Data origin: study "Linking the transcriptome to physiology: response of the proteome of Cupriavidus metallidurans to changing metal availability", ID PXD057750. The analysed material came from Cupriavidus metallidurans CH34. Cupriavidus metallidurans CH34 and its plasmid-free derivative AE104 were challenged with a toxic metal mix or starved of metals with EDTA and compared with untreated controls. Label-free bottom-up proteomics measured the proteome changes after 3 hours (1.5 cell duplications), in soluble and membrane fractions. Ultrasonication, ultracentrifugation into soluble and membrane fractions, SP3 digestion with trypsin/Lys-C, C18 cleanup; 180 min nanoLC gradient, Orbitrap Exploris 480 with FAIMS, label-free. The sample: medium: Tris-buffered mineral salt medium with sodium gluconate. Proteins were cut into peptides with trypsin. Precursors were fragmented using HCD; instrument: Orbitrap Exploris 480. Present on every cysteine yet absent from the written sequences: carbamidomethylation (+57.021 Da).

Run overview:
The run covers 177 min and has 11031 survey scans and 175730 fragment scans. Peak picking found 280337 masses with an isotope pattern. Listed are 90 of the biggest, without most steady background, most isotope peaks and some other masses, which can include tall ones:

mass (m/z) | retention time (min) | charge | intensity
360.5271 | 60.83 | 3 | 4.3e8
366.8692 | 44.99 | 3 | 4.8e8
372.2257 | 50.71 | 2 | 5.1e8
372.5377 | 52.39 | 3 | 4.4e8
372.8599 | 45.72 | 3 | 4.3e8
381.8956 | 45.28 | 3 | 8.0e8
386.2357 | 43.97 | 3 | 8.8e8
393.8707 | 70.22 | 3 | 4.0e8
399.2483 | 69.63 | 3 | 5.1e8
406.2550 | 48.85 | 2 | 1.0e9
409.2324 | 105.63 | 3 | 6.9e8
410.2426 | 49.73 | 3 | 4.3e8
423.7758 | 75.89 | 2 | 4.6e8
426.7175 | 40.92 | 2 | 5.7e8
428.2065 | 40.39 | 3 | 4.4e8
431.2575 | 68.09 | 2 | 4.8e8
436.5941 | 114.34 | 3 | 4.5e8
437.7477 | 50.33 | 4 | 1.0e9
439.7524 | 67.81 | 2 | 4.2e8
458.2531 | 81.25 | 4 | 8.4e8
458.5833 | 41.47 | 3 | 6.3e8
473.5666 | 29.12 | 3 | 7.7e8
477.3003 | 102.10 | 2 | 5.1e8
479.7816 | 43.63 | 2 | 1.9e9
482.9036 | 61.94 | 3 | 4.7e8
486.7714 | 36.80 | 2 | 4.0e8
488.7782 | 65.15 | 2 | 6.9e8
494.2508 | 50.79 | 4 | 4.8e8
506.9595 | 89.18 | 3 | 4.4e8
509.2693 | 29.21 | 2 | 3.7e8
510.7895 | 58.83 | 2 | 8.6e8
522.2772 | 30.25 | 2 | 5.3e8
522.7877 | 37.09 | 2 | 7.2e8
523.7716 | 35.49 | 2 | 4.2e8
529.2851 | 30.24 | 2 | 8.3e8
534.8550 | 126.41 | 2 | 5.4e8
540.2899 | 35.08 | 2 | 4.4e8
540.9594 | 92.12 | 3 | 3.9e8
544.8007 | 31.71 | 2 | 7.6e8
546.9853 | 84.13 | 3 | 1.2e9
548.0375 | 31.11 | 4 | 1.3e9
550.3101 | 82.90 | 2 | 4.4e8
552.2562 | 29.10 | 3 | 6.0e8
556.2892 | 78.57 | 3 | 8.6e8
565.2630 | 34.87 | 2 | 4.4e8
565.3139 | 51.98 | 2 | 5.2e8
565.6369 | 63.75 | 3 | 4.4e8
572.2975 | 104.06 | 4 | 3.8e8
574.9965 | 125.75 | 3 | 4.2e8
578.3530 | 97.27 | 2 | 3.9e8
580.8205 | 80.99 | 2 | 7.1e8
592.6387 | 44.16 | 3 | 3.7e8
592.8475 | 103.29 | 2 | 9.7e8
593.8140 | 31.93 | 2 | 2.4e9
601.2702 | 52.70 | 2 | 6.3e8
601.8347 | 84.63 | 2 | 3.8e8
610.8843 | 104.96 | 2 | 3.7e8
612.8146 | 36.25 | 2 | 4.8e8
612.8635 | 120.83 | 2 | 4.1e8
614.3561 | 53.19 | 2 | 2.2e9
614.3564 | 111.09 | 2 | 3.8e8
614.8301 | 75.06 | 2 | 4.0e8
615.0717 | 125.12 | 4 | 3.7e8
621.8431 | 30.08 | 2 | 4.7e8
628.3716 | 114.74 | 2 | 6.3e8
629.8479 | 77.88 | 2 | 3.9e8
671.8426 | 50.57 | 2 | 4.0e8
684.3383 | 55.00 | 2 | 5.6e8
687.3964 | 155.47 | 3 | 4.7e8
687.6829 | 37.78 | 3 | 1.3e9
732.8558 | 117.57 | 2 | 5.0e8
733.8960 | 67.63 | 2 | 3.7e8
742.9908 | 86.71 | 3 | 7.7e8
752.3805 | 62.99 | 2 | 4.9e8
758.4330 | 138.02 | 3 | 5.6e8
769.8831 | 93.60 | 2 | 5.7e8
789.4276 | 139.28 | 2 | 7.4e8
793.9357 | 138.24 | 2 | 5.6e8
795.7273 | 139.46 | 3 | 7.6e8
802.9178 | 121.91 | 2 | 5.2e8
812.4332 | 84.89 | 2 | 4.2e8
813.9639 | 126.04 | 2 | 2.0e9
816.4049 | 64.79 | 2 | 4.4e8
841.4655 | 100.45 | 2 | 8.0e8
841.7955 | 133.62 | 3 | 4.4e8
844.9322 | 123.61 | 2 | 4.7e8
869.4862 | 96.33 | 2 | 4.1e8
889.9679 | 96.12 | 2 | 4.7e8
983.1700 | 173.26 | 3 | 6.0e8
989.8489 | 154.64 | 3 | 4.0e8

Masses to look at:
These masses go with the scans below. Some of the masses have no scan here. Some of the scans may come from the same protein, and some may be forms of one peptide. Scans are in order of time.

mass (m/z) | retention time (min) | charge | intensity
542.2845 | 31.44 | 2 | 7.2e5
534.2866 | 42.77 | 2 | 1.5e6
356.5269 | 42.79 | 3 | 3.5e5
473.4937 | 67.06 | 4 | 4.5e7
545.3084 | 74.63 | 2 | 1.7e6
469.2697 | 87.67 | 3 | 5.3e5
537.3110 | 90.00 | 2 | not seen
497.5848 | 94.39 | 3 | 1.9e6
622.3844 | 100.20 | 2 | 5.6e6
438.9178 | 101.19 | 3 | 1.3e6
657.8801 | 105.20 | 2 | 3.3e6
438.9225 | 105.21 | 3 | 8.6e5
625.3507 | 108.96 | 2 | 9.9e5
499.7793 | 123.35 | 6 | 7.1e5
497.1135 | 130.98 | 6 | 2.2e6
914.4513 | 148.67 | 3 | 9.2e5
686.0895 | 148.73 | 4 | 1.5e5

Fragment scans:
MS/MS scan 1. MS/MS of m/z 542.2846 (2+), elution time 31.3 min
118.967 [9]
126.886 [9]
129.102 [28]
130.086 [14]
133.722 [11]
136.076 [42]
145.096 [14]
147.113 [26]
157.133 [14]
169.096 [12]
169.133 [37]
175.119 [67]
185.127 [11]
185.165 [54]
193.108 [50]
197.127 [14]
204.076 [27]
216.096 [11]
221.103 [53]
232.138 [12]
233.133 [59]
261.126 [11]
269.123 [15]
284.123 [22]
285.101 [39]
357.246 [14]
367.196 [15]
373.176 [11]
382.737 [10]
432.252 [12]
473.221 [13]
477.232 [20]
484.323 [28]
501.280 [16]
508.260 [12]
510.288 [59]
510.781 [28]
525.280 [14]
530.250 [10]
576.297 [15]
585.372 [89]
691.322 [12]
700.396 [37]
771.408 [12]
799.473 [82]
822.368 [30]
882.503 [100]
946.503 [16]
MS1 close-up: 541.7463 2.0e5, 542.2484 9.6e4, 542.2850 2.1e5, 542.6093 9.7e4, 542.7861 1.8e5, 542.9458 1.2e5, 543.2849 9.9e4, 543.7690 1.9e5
Annotated peaks: 175.119 [y1 +R], 484.323 [y4 +PVL], 585.372 [y5 +T], 700.396 [y6 +D], 799.473 [y7 +V], 946.503 [y8 +M[+15.9949]], 285.101 [b2 +HM[+15.9949]], 882.503 [y8-CH4SO], 221.103 [b2-CH4SO], 510.288 [parent-CH4SO^2]
Candidate: HM[+15.9949]VDTPVLR
Certainty: high, 99%
Not ruled out: n/a

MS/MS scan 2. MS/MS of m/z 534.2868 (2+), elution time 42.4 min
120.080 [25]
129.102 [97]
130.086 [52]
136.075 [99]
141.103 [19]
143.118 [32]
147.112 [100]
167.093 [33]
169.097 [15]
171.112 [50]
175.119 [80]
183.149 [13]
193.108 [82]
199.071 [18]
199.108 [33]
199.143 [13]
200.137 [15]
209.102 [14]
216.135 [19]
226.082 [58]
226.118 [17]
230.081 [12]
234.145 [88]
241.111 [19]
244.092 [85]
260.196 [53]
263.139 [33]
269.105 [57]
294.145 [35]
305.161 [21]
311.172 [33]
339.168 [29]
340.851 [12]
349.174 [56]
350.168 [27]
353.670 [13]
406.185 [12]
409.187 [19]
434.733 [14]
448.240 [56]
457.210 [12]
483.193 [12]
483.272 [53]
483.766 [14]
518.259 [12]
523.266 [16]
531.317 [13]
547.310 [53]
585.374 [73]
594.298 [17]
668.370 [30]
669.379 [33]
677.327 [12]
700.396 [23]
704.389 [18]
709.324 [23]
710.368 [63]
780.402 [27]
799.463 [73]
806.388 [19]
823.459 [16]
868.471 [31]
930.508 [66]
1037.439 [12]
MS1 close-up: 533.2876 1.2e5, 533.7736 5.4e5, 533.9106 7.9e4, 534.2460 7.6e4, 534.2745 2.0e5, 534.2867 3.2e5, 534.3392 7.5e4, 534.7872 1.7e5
Compared with scan 1, this peptide measures about 16.00 Da lighter. Shared peaks include scan 1's y1, y5, y6 and y7. Moved by the same mass: scan 1's b2 to 269.105, y8 to 930.508.
Annotated peaks: 175.119 [y1 +R], 585.374 [y5], 700.396 [y6 +D], 799.463 [y7 +V], 930.508 [y8 +M], 269.105 [b2 +HM], 350.168 [b3-H2O], 241.111 [a2]
Candidate: HMVDTPVLR
Certainty: high, 99%
Not ruled out: n/a

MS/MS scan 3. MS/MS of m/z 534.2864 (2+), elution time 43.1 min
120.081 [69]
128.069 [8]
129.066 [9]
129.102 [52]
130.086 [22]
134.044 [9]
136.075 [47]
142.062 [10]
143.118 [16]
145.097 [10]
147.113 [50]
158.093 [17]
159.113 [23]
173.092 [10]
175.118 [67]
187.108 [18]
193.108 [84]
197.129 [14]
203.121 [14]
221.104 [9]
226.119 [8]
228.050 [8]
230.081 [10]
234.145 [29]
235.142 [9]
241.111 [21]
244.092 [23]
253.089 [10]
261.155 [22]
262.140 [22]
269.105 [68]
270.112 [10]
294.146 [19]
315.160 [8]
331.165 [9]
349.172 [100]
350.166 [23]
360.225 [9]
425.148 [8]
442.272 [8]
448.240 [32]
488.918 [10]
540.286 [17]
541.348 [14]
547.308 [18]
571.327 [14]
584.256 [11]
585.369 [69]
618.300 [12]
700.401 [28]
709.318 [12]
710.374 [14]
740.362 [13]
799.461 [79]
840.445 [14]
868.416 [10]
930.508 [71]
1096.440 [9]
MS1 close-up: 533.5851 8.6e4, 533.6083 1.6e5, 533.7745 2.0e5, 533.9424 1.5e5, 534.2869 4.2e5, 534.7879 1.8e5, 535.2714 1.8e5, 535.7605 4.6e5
The same precursor as scan 2. Shared peaks include that scan's b2, y1, y5, y6, y7 and y8.
Annotated peaks: 175.118 [y1 +R], 585.369 [y5], 700.401 [y6 +D], 799.461 [y7 +V], 930.508 [y8 +M], 269.105 [b2 +HM], 584.256 [b5 +VDT], 158.093 [y1-NH3], 350.166 [b3-H2O], 241.111 [a2]
Candidate: HMVDTPVLR
Certainty: high, 99%
Not ruled out: n/a
Probable second peptide in the scan: ENIYVVDSK/2 at m/z 533.77, with 147.113 [y1], 234.145 [y2], 244.092 [b2], 349.172 [y3], 448.240 [y4], 547.308 [y5], 710.374 [y6]

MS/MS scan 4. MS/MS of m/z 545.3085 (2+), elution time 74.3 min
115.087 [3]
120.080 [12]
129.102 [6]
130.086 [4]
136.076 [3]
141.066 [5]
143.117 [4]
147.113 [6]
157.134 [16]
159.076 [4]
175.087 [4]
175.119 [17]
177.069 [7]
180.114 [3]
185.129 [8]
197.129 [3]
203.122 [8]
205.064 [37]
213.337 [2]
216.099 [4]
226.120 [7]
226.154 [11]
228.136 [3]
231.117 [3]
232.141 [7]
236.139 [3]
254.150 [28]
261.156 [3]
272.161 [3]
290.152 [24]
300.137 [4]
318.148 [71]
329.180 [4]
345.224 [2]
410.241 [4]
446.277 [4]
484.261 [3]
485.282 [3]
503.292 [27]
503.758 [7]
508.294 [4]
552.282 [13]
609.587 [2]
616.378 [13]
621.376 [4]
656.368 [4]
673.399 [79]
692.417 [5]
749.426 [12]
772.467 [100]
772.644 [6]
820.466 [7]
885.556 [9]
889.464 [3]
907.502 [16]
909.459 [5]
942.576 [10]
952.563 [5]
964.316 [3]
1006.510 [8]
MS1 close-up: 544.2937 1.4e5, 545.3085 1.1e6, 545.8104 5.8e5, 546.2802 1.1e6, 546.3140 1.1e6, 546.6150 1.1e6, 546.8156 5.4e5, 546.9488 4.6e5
Annotated peaks: 175.119 [y1 +R], 232.141 [y2 +G], 345.224 [y3 +I], 446.277 [y4 +T], 503.292 [y5 +G], 616.378 [y6 +L], 673.399 [y7 +G], 772.467 [y8 +V], 885.556 [y9 +I], 942.576 [y10 +G], 205.064 [b2 +M[+15.9949]G], 318.148 [b3 +I], 485.282 [y5-H2O], 656.368 [y7-NH3], 141.066 [b2-CH4SO], 254.150 [b3-CH4SO], 300.137 [b3-H2O], 410.241 [b5-CH4SO], 177.069 [a2], 290.152 [a3], 159.076 [int. GT], 228.136 [int. GLG], 272.161 [int. LGT], 329.180 [int. GLGT]
Candidate: M[+15.9949]GIVGLGTIGR
Certainty: high, 99%
Not ruled out: n/a

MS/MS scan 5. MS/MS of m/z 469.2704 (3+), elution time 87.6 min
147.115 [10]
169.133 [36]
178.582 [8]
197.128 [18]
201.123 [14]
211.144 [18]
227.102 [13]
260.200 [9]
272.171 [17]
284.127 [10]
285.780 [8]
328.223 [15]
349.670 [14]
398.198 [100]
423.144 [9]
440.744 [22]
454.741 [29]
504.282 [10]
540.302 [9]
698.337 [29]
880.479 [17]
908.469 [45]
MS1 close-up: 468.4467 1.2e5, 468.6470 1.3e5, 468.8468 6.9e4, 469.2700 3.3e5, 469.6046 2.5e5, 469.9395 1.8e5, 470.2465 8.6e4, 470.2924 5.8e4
Annotated peaks: 328.223 [y3 +PVL], 698.337 [b6], 349.670 [b6^2], 398.198 [b7^2 +P], 908.469 [b8 +L], 454.741 [b8^2], 880.479 [a8], 169.133 [int. PV-CO], 197.128 [int. PV], 211.144 [int. PL], 227.102 [int. EP], 284.127 [int. GEP]
Candidate: RHFAGEPLVAPVL
Certainty: fairly high, 90%
Not ruled out: n/a

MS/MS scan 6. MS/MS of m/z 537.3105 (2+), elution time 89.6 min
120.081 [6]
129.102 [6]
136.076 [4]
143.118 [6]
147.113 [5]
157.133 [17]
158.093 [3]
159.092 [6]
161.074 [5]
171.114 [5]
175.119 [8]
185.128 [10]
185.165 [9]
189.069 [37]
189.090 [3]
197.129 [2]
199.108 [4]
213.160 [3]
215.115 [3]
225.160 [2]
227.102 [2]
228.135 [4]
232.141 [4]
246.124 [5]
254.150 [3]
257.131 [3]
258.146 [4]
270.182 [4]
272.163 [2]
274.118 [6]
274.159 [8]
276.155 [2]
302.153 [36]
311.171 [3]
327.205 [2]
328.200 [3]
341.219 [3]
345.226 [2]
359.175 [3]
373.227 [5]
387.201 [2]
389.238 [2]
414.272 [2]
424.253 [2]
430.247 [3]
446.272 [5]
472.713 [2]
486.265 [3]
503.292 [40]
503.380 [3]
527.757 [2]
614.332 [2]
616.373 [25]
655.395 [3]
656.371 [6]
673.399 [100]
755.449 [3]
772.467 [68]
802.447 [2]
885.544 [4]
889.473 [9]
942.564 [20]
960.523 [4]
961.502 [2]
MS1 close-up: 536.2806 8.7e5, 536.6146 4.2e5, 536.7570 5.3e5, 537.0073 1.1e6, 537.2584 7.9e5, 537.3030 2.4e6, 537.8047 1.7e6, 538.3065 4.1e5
Relative to scan 4, this peptide measures about 16.00 Da lighter. The peaks in common include scan 4's y3, y4, y5, y6, y7, y8, y9 and y10. Shifted by that mass: scan 4's b2 to 189.069, b3 to 302.153.
Annotated peaks: 175.119 [y1 +R], 232.141 [y2 +G], 345.226 [y3 +I], 446.272 [y4 +T], 503.292 [y5 +G], 616.373 [y6 +L], 673.399 [y7 +G], 772.467 [y8 +V], 885.544 [y9 +I], 942.564 [y10 +G], 189.069 [b2 +MG], 302.153 [b3 +I], 158.093 [y1-NH3], 215.115 [y2-NH3], 328.200 [y3-NH3], 486.265 [y5-NH3], 656.371 [y7-NH3], 161.074 [a2], 274.159 [a3], 143.118 [int. GI-CO], 171.114 [int. GI], 185.165 [int. IV-CO], 213.160 [int. IV], 228.135 [int. GLG], 270.182 [int. GIV], 327.205 [int. GIVG]
Candidate: MGIVGLGTIGR
Certainty: high, 99%
Not ruled out: n/a

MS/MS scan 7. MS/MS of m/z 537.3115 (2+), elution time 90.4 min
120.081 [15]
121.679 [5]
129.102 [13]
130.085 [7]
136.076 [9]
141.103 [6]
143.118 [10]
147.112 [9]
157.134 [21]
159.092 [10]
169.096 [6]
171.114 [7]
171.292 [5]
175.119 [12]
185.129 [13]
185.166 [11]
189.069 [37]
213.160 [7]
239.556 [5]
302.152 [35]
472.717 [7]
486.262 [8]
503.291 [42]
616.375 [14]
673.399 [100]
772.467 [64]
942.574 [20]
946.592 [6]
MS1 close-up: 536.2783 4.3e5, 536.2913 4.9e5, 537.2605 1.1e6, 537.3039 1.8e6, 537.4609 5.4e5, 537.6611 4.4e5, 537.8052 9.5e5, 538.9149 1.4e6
The same precursor as scan 6. The peaks in common include scan 6's b2, b3, y1, y5, y6, y7, y8 and y10.
Annotated peaks: 175.119 [y1 +R], 503.291 [y5], 616.375 [y6 +L], 673.399 [y7 +G], 772.467 [y8 +V], 942.574 [y10 +GI], 189.069 [b2 +MG], 302.152 [b3 +I], 486.262 [y5-NH3], 143.118 [int. GI-CO], 171.114 [int. GI], 185.166 [int. IV-CO], 213.160 [int. IV]
Candidate: MGIVGLGTIGR
Certainty: high, 99%
Not ruled out: n/a

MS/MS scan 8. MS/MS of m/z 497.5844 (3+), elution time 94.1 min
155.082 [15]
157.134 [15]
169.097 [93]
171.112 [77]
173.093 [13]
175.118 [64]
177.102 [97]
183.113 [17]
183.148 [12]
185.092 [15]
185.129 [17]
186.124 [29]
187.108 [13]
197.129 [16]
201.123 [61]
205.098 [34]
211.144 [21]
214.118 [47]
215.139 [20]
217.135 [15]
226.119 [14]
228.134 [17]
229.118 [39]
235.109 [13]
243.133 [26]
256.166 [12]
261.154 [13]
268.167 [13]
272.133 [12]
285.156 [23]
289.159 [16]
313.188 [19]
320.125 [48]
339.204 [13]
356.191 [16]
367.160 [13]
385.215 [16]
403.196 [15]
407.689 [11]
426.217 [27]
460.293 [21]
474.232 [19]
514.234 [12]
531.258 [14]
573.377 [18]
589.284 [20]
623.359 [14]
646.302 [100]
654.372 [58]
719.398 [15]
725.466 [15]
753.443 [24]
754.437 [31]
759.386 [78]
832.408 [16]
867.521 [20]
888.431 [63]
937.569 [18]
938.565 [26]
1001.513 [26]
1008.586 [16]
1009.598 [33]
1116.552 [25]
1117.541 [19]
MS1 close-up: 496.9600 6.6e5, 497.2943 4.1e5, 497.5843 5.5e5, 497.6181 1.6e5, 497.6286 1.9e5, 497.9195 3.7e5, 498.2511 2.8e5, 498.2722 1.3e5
Annotated peaks: 175.118 [y1 +R], 289.159 [y2 +N], 426.217 [y3 +H], 589.284 [y4 +Y], 646.302 [y5 +G], 759.386 [y6 +I], 888.431 [y7 +E], 1001.513 [y8 +L], 1116.552 [y9 +D], 171.112 [b2 +GL], 228.134 [b3 +G], 272.133 [y2-NH3], 205.098 [y3-NH3^2], 320.125 [int. GFD]
Candidate: GLGFDLEIGYHNR
Certainty: high, 99%
Not ruled out: n/a

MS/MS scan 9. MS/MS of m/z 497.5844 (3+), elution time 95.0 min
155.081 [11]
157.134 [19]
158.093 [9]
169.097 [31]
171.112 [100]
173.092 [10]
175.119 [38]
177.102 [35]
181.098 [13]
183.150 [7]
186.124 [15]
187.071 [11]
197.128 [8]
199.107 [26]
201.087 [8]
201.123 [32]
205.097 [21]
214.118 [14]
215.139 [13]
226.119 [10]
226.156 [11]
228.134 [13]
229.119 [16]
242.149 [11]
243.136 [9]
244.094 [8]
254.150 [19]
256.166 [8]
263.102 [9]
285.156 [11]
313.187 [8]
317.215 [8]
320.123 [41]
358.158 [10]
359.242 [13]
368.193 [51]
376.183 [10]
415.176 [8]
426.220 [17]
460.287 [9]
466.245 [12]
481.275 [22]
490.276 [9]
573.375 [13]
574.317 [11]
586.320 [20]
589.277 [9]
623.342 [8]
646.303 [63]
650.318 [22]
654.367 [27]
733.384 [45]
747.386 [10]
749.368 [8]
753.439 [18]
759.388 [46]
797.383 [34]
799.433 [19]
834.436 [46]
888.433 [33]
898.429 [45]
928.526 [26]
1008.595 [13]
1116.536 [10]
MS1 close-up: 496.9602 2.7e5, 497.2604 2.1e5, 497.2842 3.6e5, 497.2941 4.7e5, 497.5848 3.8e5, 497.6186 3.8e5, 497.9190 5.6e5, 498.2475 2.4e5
The same precursor as scan 8. Recurring here: scan 8's b3, y1, y3, y4, y5, y6, y7 and y9.
Annotated peaks: 175.119 [y1 +R], 426.220 [y3 +HN], 589.277 [y4 +Y], 646.303 [y5 +G], 759.388 [y6 +I], 888.433 [y7 +E], 1116.536 [y9 +DL], 171.112 [b2 +GL], 228.134 [b3 +G], 158.093 [y1-NH3], 205.097 [y3-NH3^2], 320.123 [int. GFD], 358.158 [int. DLE], 376.183 [int. FDL]
Candidate: GLGFDLEIGYHNR
Certainty: high, 99%
Not ruled out: n/a

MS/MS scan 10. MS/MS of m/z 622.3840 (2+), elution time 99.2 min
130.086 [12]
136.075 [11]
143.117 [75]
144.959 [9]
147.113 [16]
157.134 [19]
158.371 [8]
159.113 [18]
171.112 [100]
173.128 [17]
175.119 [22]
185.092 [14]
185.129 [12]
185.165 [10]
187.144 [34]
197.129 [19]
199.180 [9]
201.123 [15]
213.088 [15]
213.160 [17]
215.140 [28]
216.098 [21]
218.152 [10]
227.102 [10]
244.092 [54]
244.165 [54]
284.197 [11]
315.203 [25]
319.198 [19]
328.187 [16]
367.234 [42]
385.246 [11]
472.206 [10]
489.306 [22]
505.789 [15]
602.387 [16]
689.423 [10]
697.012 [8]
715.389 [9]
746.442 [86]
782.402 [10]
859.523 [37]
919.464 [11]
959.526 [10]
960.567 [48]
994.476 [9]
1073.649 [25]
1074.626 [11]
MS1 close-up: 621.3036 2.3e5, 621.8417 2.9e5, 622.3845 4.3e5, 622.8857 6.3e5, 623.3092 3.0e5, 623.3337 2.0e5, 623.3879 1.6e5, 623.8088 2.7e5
Annotated peaks: 147.113 [y1 +K], 218.152 [y2 +A], 319.198 [y3 +T], 489.306 [y5 +GL], 602.387 [y6 +I], 689.423 [y7 +S], 746.442 [y8 +G], 859.523 [y9 +I], 960.567 [y10 +T], 1073.649 [y11 +L], 171.112 [b2 +AV], 284.197 [b3 +L], 385.246 [b4 +T], 130.086 [y1-NH3], 201.123 [y2-NH3], 367.234 [b4-H2O], 143.117 [a2], 185.165 [int. VL-CO], 187.144 [int. LT-CO], 197.129 [int. LT-H2O], 213.160 [int. VL], 215.140 [int. LT]
Candidate: AVLTIGSIGLTAK
Certainty: high, 99%
Not ruled out: n/a

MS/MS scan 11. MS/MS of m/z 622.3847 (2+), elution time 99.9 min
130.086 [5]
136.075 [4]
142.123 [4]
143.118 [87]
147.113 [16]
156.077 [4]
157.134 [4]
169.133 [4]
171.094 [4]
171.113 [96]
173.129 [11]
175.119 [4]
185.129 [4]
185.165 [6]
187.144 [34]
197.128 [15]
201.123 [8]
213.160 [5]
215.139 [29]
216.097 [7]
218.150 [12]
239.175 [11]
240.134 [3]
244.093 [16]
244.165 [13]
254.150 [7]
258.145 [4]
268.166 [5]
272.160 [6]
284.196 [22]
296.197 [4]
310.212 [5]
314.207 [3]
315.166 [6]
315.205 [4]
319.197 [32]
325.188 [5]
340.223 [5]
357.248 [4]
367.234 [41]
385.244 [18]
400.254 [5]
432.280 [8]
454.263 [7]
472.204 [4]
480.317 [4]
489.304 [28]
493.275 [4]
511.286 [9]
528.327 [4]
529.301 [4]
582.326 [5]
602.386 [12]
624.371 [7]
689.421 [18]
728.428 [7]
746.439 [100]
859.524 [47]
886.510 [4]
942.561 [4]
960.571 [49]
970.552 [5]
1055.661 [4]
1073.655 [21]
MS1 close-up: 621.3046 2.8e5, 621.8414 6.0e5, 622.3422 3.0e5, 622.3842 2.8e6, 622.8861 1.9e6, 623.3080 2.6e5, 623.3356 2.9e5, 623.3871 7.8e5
The same precursor as scan 10. Shared peaks include scan 10's y3, y5, y6, y7, y8, y9, y10 and y11.
Annotated peaks: 147.113 [y1 +K], 218.150 [y2 +A], 319.197 [y3 +T], 432.280 [y4 +L], 489.304 [y5 +G], 602.386 [y6 +I], 689.421 [y7 +S], 746.439 [y8 +G], 859.524 [y9 +I], 960.571 [y10 +T], 1073.655 [y11 +L], 171.113 [b2 +AV], 284.196 [b3 +L], 385.244 [b4 +T], 130.086 [y1-NH3], 201.123 [y2-NH3], 728.428 [y8-H2O], 942.561 [y10-H2O], 528.327 [y11-H2O^2], 367.234 [b4-H2O], 480.317 [b5-H2O], 624.371 [b7-H2O], 143.118 [a2], 357.248 [a4], 185.165 [int. VL-CO], 187.144 [int. LT-CO], 197.128 [int. LT-H2O], 213.160 [int. VL], 215.139 [int. LT], 240.134 [int. IGS-H2O], 254.150 [int. TIG-H2O], 258.145 [int. IGS], 272.160 [int. TIG], 296.197 [int. VLT-H2O], 314.207 [int. VLT], 315.166 [int. GSIG]
Candidate: AVLTIGSIGLTAK
Certainty: high, 99%
Not ruled out: n/a

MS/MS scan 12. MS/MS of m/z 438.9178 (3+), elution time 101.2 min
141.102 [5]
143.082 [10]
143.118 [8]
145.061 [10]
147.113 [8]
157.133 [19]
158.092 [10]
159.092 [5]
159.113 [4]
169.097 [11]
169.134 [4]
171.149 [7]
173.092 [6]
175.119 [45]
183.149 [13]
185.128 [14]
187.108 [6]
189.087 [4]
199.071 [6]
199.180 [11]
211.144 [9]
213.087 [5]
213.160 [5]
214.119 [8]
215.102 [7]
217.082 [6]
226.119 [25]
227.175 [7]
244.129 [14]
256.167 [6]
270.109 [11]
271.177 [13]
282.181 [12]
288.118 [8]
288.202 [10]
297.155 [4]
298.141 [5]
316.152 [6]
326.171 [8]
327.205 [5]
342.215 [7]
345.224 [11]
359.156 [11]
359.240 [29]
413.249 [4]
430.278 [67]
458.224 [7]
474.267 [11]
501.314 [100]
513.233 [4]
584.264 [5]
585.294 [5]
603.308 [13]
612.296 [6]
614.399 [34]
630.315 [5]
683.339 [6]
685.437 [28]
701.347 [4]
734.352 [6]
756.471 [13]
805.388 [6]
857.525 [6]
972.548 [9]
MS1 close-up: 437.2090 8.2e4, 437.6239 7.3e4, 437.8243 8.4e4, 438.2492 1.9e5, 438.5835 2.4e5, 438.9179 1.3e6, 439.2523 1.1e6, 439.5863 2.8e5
Annotated peaks: 175.119 [y1 +R], 288.202 [y2 +L], 359.240 [y3 +A], 430.278 [y4 +A], 501.314 [y5 +A], 614.399 [y6 +L], 685.437 [y7 +A], 756.471 [y8 +A], 857.525 [y9 +T], 972.548 [y10 +D], 145.061 [b2 +GS], 244.129 [b3 +V], 458.224 [b5 +VD], 630.315 [b7 +TA], 701.347 [b8 +A], 158.092 [y1-NH3], 271.177 [y2-NH3], 342.215 [y3-NH3], 413.249 [y4-NH3], 226.119 [b3-H2O], 612.296 [b7-H2O], 683.339 [b8-H2O], 143.082 [int. AA], 157.133 [int. AL-CO], 159.113 [int. SV-CO], 169.097 [int. SV-H2O], 173.092 [int. TA], 185.128 [int. AL], 187.108 [int. SV], 189.087 [int. DT-CO], 199.071 [int. DT-H2O], 214.119 [int. AAA], 215.102 [int. VD], 217.082 [int. DT], 256.167 [int. AAL], 270.109 [int. DTA-H2O], 288.118 [int. DTA], 298.141 [int. VDT-H2O], 316.152 [int. VDT], 327.205 [int. AALA], 359.156 [int. DTAA]
Candidate: GSVVDTAALAAALR
Certainty: high, 99%
Not ruled out: n/a

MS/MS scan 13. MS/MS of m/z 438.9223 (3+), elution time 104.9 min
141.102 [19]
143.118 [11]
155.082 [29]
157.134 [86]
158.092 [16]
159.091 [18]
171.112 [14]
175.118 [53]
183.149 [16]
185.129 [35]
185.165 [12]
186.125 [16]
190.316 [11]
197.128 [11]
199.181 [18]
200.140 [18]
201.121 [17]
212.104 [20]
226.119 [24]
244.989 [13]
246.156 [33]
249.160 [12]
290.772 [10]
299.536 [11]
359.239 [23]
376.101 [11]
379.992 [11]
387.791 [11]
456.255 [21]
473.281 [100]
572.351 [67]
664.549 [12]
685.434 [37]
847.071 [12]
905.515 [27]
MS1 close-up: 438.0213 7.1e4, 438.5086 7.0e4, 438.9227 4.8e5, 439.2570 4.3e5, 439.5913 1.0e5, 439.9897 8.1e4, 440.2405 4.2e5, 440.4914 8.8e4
Annotated peaks: 175.118 [y1 +R], 246.156 [y2 +A], 359.239 [y3 +I], 473.281 [y4 +N], 572.351 [y5 +V], 685.434 [y6 +L], 905.515 [y8 +GY], 185.129 [b2 +AL], 158.092 [y1-NH3], 456.255 [y4-NH3], 157.134 [a2], 143.118 [int. LG-CO], 155.082 [int. GP], 171.112 [int. LG], 226.119 [int. GPA]
Candidate: ALGPAGYLVNIAR
Certainty: high, 99%
Not ruled out: n/a

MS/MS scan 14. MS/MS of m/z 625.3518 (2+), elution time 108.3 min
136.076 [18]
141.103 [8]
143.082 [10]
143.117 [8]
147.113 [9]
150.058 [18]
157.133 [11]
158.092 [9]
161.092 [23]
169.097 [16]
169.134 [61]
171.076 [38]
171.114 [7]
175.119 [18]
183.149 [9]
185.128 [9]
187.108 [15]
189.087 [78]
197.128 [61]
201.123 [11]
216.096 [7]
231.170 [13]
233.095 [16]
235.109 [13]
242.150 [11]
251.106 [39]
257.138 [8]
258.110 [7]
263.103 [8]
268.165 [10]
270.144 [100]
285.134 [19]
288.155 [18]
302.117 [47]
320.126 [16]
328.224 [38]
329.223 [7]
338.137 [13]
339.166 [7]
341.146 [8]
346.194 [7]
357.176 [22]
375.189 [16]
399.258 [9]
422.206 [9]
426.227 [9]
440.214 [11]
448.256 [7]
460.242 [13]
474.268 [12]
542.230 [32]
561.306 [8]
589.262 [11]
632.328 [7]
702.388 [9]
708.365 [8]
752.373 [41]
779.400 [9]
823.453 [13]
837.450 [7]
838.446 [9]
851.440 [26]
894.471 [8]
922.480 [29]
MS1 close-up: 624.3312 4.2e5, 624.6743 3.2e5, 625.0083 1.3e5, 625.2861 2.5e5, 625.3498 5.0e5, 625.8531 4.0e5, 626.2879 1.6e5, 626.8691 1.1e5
Relative to scan 5, this peptide measures about 156.10 Da lighter. Recurring here: that scan's y3. Moved by the same mass: scan 5's b6 to 542.230 (b5 here), b8 to 752.373 (b7 here).
Annotated peaks: 231.170 [y2 +VL], 328.224 [y3 +P], 399.258 [y4 +A], 285.134 [b2 +HF], 542.230 [b5 +AGE], 752.373 [b7 +PL], 851.440 [b8 +V], 426.227 [b8^2], 922.480 [b9 +A], 257.138 [a2]
Candidate: HFAGEPLVAPVL
Certainty: high, 99%
Not ruled out: n/a

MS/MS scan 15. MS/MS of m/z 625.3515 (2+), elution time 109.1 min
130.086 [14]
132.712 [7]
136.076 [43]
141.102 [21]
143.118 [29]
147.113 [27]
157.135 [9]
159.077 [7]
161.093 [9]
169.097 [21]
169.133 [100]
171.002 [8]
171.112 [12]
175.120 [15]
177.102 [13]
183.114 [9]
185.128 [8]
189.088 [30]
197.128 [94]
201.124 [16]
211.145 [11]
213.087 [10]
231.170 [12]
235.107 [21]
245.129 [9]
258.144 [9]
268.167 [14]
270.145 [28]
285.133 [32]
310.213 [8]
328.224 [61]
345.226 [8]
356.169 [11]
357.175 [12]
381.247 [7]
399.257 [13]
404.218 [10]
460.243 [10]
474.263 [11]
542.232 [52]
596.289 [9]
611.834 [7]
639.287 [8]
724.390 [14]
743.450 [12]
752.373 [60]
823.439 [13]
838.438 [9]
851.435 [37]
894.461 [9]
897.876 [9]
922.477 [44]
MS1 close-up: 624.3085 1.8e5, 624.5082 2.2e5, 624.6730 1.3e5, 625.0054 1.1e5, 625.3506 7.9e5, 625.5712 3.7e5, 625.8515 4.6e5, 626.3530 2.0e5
Same precursor as scan 14. The peaks in common include scan 14's b2, b5, b7, b8, b9, y2, y3 and y4.
Annotated peaks: 231.170 [y2 +VL], 328.224 [y3 +P], 399.257 [y4 +A], 285.133 [b2 +HF], 356.169 [b3 +A], 542.232 [b5 +GE], 639.287 [b6 +P], 752.373 [b7 +L], 851.435 [b8 +V], 922.477 [b9 +A], 310.213 [y3-H2O], 381.247 [y4-H2O], 823.439 [a8]
Candidate: HFAGEPLVAPVL
Certainty: high, 99%
Not ruled out: n/a

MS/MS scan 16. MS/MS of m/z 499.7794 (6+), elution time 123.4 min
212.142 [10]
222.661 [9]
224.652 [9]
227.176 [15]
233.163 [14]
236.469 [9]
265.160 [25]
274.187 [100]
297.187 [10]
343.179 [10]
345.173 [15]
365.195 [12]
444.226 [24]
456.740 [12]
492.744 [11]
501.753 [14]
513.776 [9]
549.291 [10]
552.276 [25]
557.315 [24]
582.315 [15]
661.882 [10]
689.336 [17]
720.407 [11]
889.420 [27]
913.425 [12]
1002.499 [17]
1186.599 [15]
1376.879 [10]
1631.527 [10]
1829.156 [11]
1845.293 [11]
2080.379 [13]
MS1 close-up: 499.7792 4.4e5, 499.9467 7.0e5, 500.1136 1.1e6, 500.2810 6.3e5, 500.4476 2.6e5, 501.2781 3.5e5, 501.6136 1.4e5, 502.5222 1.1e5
Annotated peaks: 274.187 [y2 +VR], 552.276 [y4 +YD], 689.336 [y5 +H], 345.173 [y5^2], 889.420 [y7 +AE], 1002.499 [y8 +I], 501.753 [y8^2], 444.226 [b4], 557.315 [b5 +L], 492.744 [y8-H2O^2], 549.291 [y9-H2O^2], 227.176 [int. LL], 365.195 [int. LNH]
Candidate: M[+15.9949]KPALLILNHLEPAHLALIAEHYDVR
Certainty: fairly high, 85%
Not ruled out: n/a

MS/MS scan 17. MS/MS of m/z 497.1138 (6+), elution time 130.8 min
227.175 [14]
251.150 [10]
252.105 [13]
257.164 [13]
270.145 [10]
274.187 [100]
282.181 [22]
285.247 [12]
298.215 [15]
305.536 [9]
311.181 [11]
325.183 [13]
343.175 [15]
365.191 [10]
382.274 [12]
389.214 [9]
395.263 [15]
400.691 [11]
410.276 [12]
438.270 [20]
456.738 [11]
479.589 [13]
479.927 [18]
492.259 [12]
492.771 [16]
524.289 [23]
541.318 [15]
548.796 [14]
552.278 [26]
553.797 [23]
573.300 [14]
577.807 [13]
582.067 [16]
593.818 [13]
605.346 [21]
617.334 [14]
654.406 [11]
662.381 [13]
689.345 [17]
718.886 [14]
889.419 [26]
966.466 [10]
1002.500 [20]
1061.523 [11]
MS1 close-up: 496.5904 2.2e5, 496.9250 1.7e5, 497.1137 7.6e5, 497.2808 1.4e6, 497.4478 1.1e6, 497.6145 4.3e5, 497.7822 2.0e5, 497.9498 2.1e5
Against scan 16, the neutral mass is about 15.99 Da lighter. The peaks in common include that scan's y2, y4, y5, y7 and y8. Moved by the same mass: scan 16's b5 to 541.318.
Annotated peaks: 274.187 [y2 +VR], 389.214 [y3 +D], 552.278 [y4 +Y], 689.345 [y5 +H], 889.419 [y7 +AE], 1002.500 [y8 +I], 593.818 [y10^2 +AL], 718.886 [y12^2 +HL], 479.589 [y12^3], 541.318 [b5], 654.406 [b6 +L], 257.164 [y2-NH3], 400.691 [y6-H2O^2], 524.289 [b5-NH3], 227.175 [int. LL], 251.150 [int. HL], 282.181 [int. PAL], 365.191 [int. LNH], 395.263 [int. PALL], 410.276 [int. KPAL], 479.927 [y12^3 isotope]
Candidate: MKPALLILNHLEPAHLALIAEHYDVR
Certainty: fairly high, 90%
Not ruled out: n/a

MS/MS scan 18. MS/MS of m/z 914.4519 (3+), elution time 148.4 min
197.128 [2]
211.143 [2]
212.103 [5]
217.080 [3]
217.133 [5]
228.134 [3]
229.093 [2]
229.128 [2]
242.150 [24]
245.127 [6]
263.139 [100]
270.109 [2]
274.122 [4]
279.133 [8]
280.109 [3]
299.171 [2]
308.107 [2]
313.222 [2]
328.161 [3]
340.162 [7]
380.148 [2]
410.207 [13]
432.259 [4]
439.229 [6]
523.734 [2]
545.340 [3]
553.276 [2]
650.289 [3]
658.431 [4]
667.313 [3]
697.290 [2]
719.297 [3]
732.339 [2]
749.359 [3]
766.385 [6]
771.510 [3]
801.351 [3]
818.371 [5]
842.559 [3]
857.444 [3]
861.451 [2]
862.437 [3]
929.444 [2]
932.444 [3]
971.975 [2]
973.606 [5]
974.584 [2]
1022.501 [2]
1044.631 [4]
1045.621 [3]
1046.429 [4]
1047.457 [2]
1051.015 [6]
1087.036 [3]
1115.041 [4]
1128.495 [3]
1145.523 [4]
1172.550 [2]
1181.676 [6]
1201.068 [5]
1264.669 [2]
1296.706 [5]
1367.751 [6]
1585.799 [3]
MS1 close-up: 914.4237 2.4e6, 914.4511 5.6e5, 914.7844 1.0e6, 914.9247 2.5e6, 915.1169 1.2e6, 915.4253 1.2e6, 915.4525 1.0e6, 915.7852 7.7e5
Annotated peaks: 432.259 [y4], 545.340 [y5 +L], 658.431 [y6 +L], 771.510 [y7 +L], 842.559 [y8 +A], 1044.631 [y10 +AM], 1181.676 [y11 +H], 1296.706 [y12 +D], 1367.751 [y13 +A], 857.444 [y16^2 +SCV], 971.975 [y18^2 +ND], 1022.501 [y19^2 +T], 1051.015 [y20^2 +G], 1115.041 [y22^2 +GA], 1172.550 [y23^2 +N[+0.9840]], 1201.068 [y24^2 +G], 242.150 [b3 +GIA], 228.134 [int. AVG], 274.122 [int. AMA]
Candidate: GIAVGN[+0.9840]GAGTNDSCVADHAMALLLASVR
Certainty: fairly high, 90%
Not ruled out: n/a

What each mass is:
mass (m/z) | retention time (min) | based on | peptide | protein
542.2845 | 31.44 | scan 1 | HM[+15.9949]VDTPVLR | D-isomer specific 2-hydroxyacid dehydrogenase, NAD-binding (Q1LB21)
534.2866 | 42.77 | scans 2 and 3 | HMVDTPVLR | D-isomer specific 2-hydroxyacid dehydrogenase, NAD-binding (Q1LB21)
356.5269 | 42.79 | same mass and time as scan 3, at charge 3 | HMVDTPVLR | D-isomer specific 2-hydroxyacid dehydrogenase, NAD-binding (Q1LB21)
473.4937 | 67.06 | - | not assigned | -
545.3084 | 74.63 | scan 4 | M[+15.9949]GIVGLGTIGR | D-isomer specific 2-hydroxyacid dehydrogenase, NAD-binding (Q1LB21)
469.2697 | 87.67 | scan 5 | RHFAGEPLVAPVL | D-isomer specific 2-hydroxyacid dehydrogenase, NAD-binding (Q1LB21)
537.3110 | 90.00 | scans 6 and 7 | MGIVGLGTIGR | D-isomer specific 2-hydroxyacid dehydrogenase, NAD-binding (Q1LB21)
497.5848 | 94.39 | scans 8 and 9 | GLGFDLEIGYHNR | D-isomer specific 2-hydroxyacid dehydrogenase, NAD-binding (Q1LB21)
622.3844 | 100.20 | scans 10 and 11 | AVLTIGSIGLTAK | D-isomer specific 2-hydroxyacid dehydrogenase, NAD-binding (Q1LB21)
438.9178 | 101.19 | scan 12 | GSVVDTAALAAALR | D-isomer specific 2-hydroxyacid dehydrogenase, NAD-binding (Q1LB21)
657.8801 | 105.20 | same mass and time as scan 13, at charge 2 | ALGPAGYLVNIAR | D-isomer specific 2-hydroxyacid dehydrogenase, NAD-binding (Q1LB21)
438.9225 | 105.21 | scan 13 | ALGPAGYLVNIAR | D-isomer specific 2-hydroxyacid dehydrogenase, NAD-binding (Q1LB21)
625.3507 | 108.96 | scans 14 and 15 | HFAGEPLVAPVL | D-isomer specific 2-hydroxyacid dehydrogenase, NAD-binding (Q1LB21)
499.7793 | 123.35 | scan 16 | M[+15.9949]KPALLILNHLEPAHLALIAEHYDVR | D-isomer specific 2-hydroxyacid dehydrogenase, NAD-binding (Q1LB21)
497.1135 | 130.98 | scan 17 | MKPALLILNHLEPAHLALIAEHYDVR | D-isomer specific 2-hydroxyacid dehydrogenase, NAD-binding (Q1LB21)
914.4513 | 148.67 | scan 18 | GIAVGN[+0.9840]GAGTNDSCVADHAMALLLASVR | D-isomer specific 2-hydroxyacid dehydrogenase, NAD-binding (Q1LB21)
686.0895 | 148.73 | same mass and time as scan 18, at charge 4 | GIAVGN[+0.9840]GAGTNDSCVADHAMALLLASVR | D-isomer specific 2-hydroxyacid dehydrogenase, NAD-binding (Q1LB21)

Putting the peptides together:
- Scans 1, 2, 3, 4, 5, 6, 7, 8, 9, 10, 11, 12, 13, 14, 15, 16, 17 and 18: 10 peptides of D-isomer specific 2-hydroxyacid dehydrogenase, NAD-binding (Rmet_5796, Q1LB21). These scans cover residues 25-50, 71-83, 113-140, 169-179, 185-197, 233-268 and 323-335 of its 335 residues.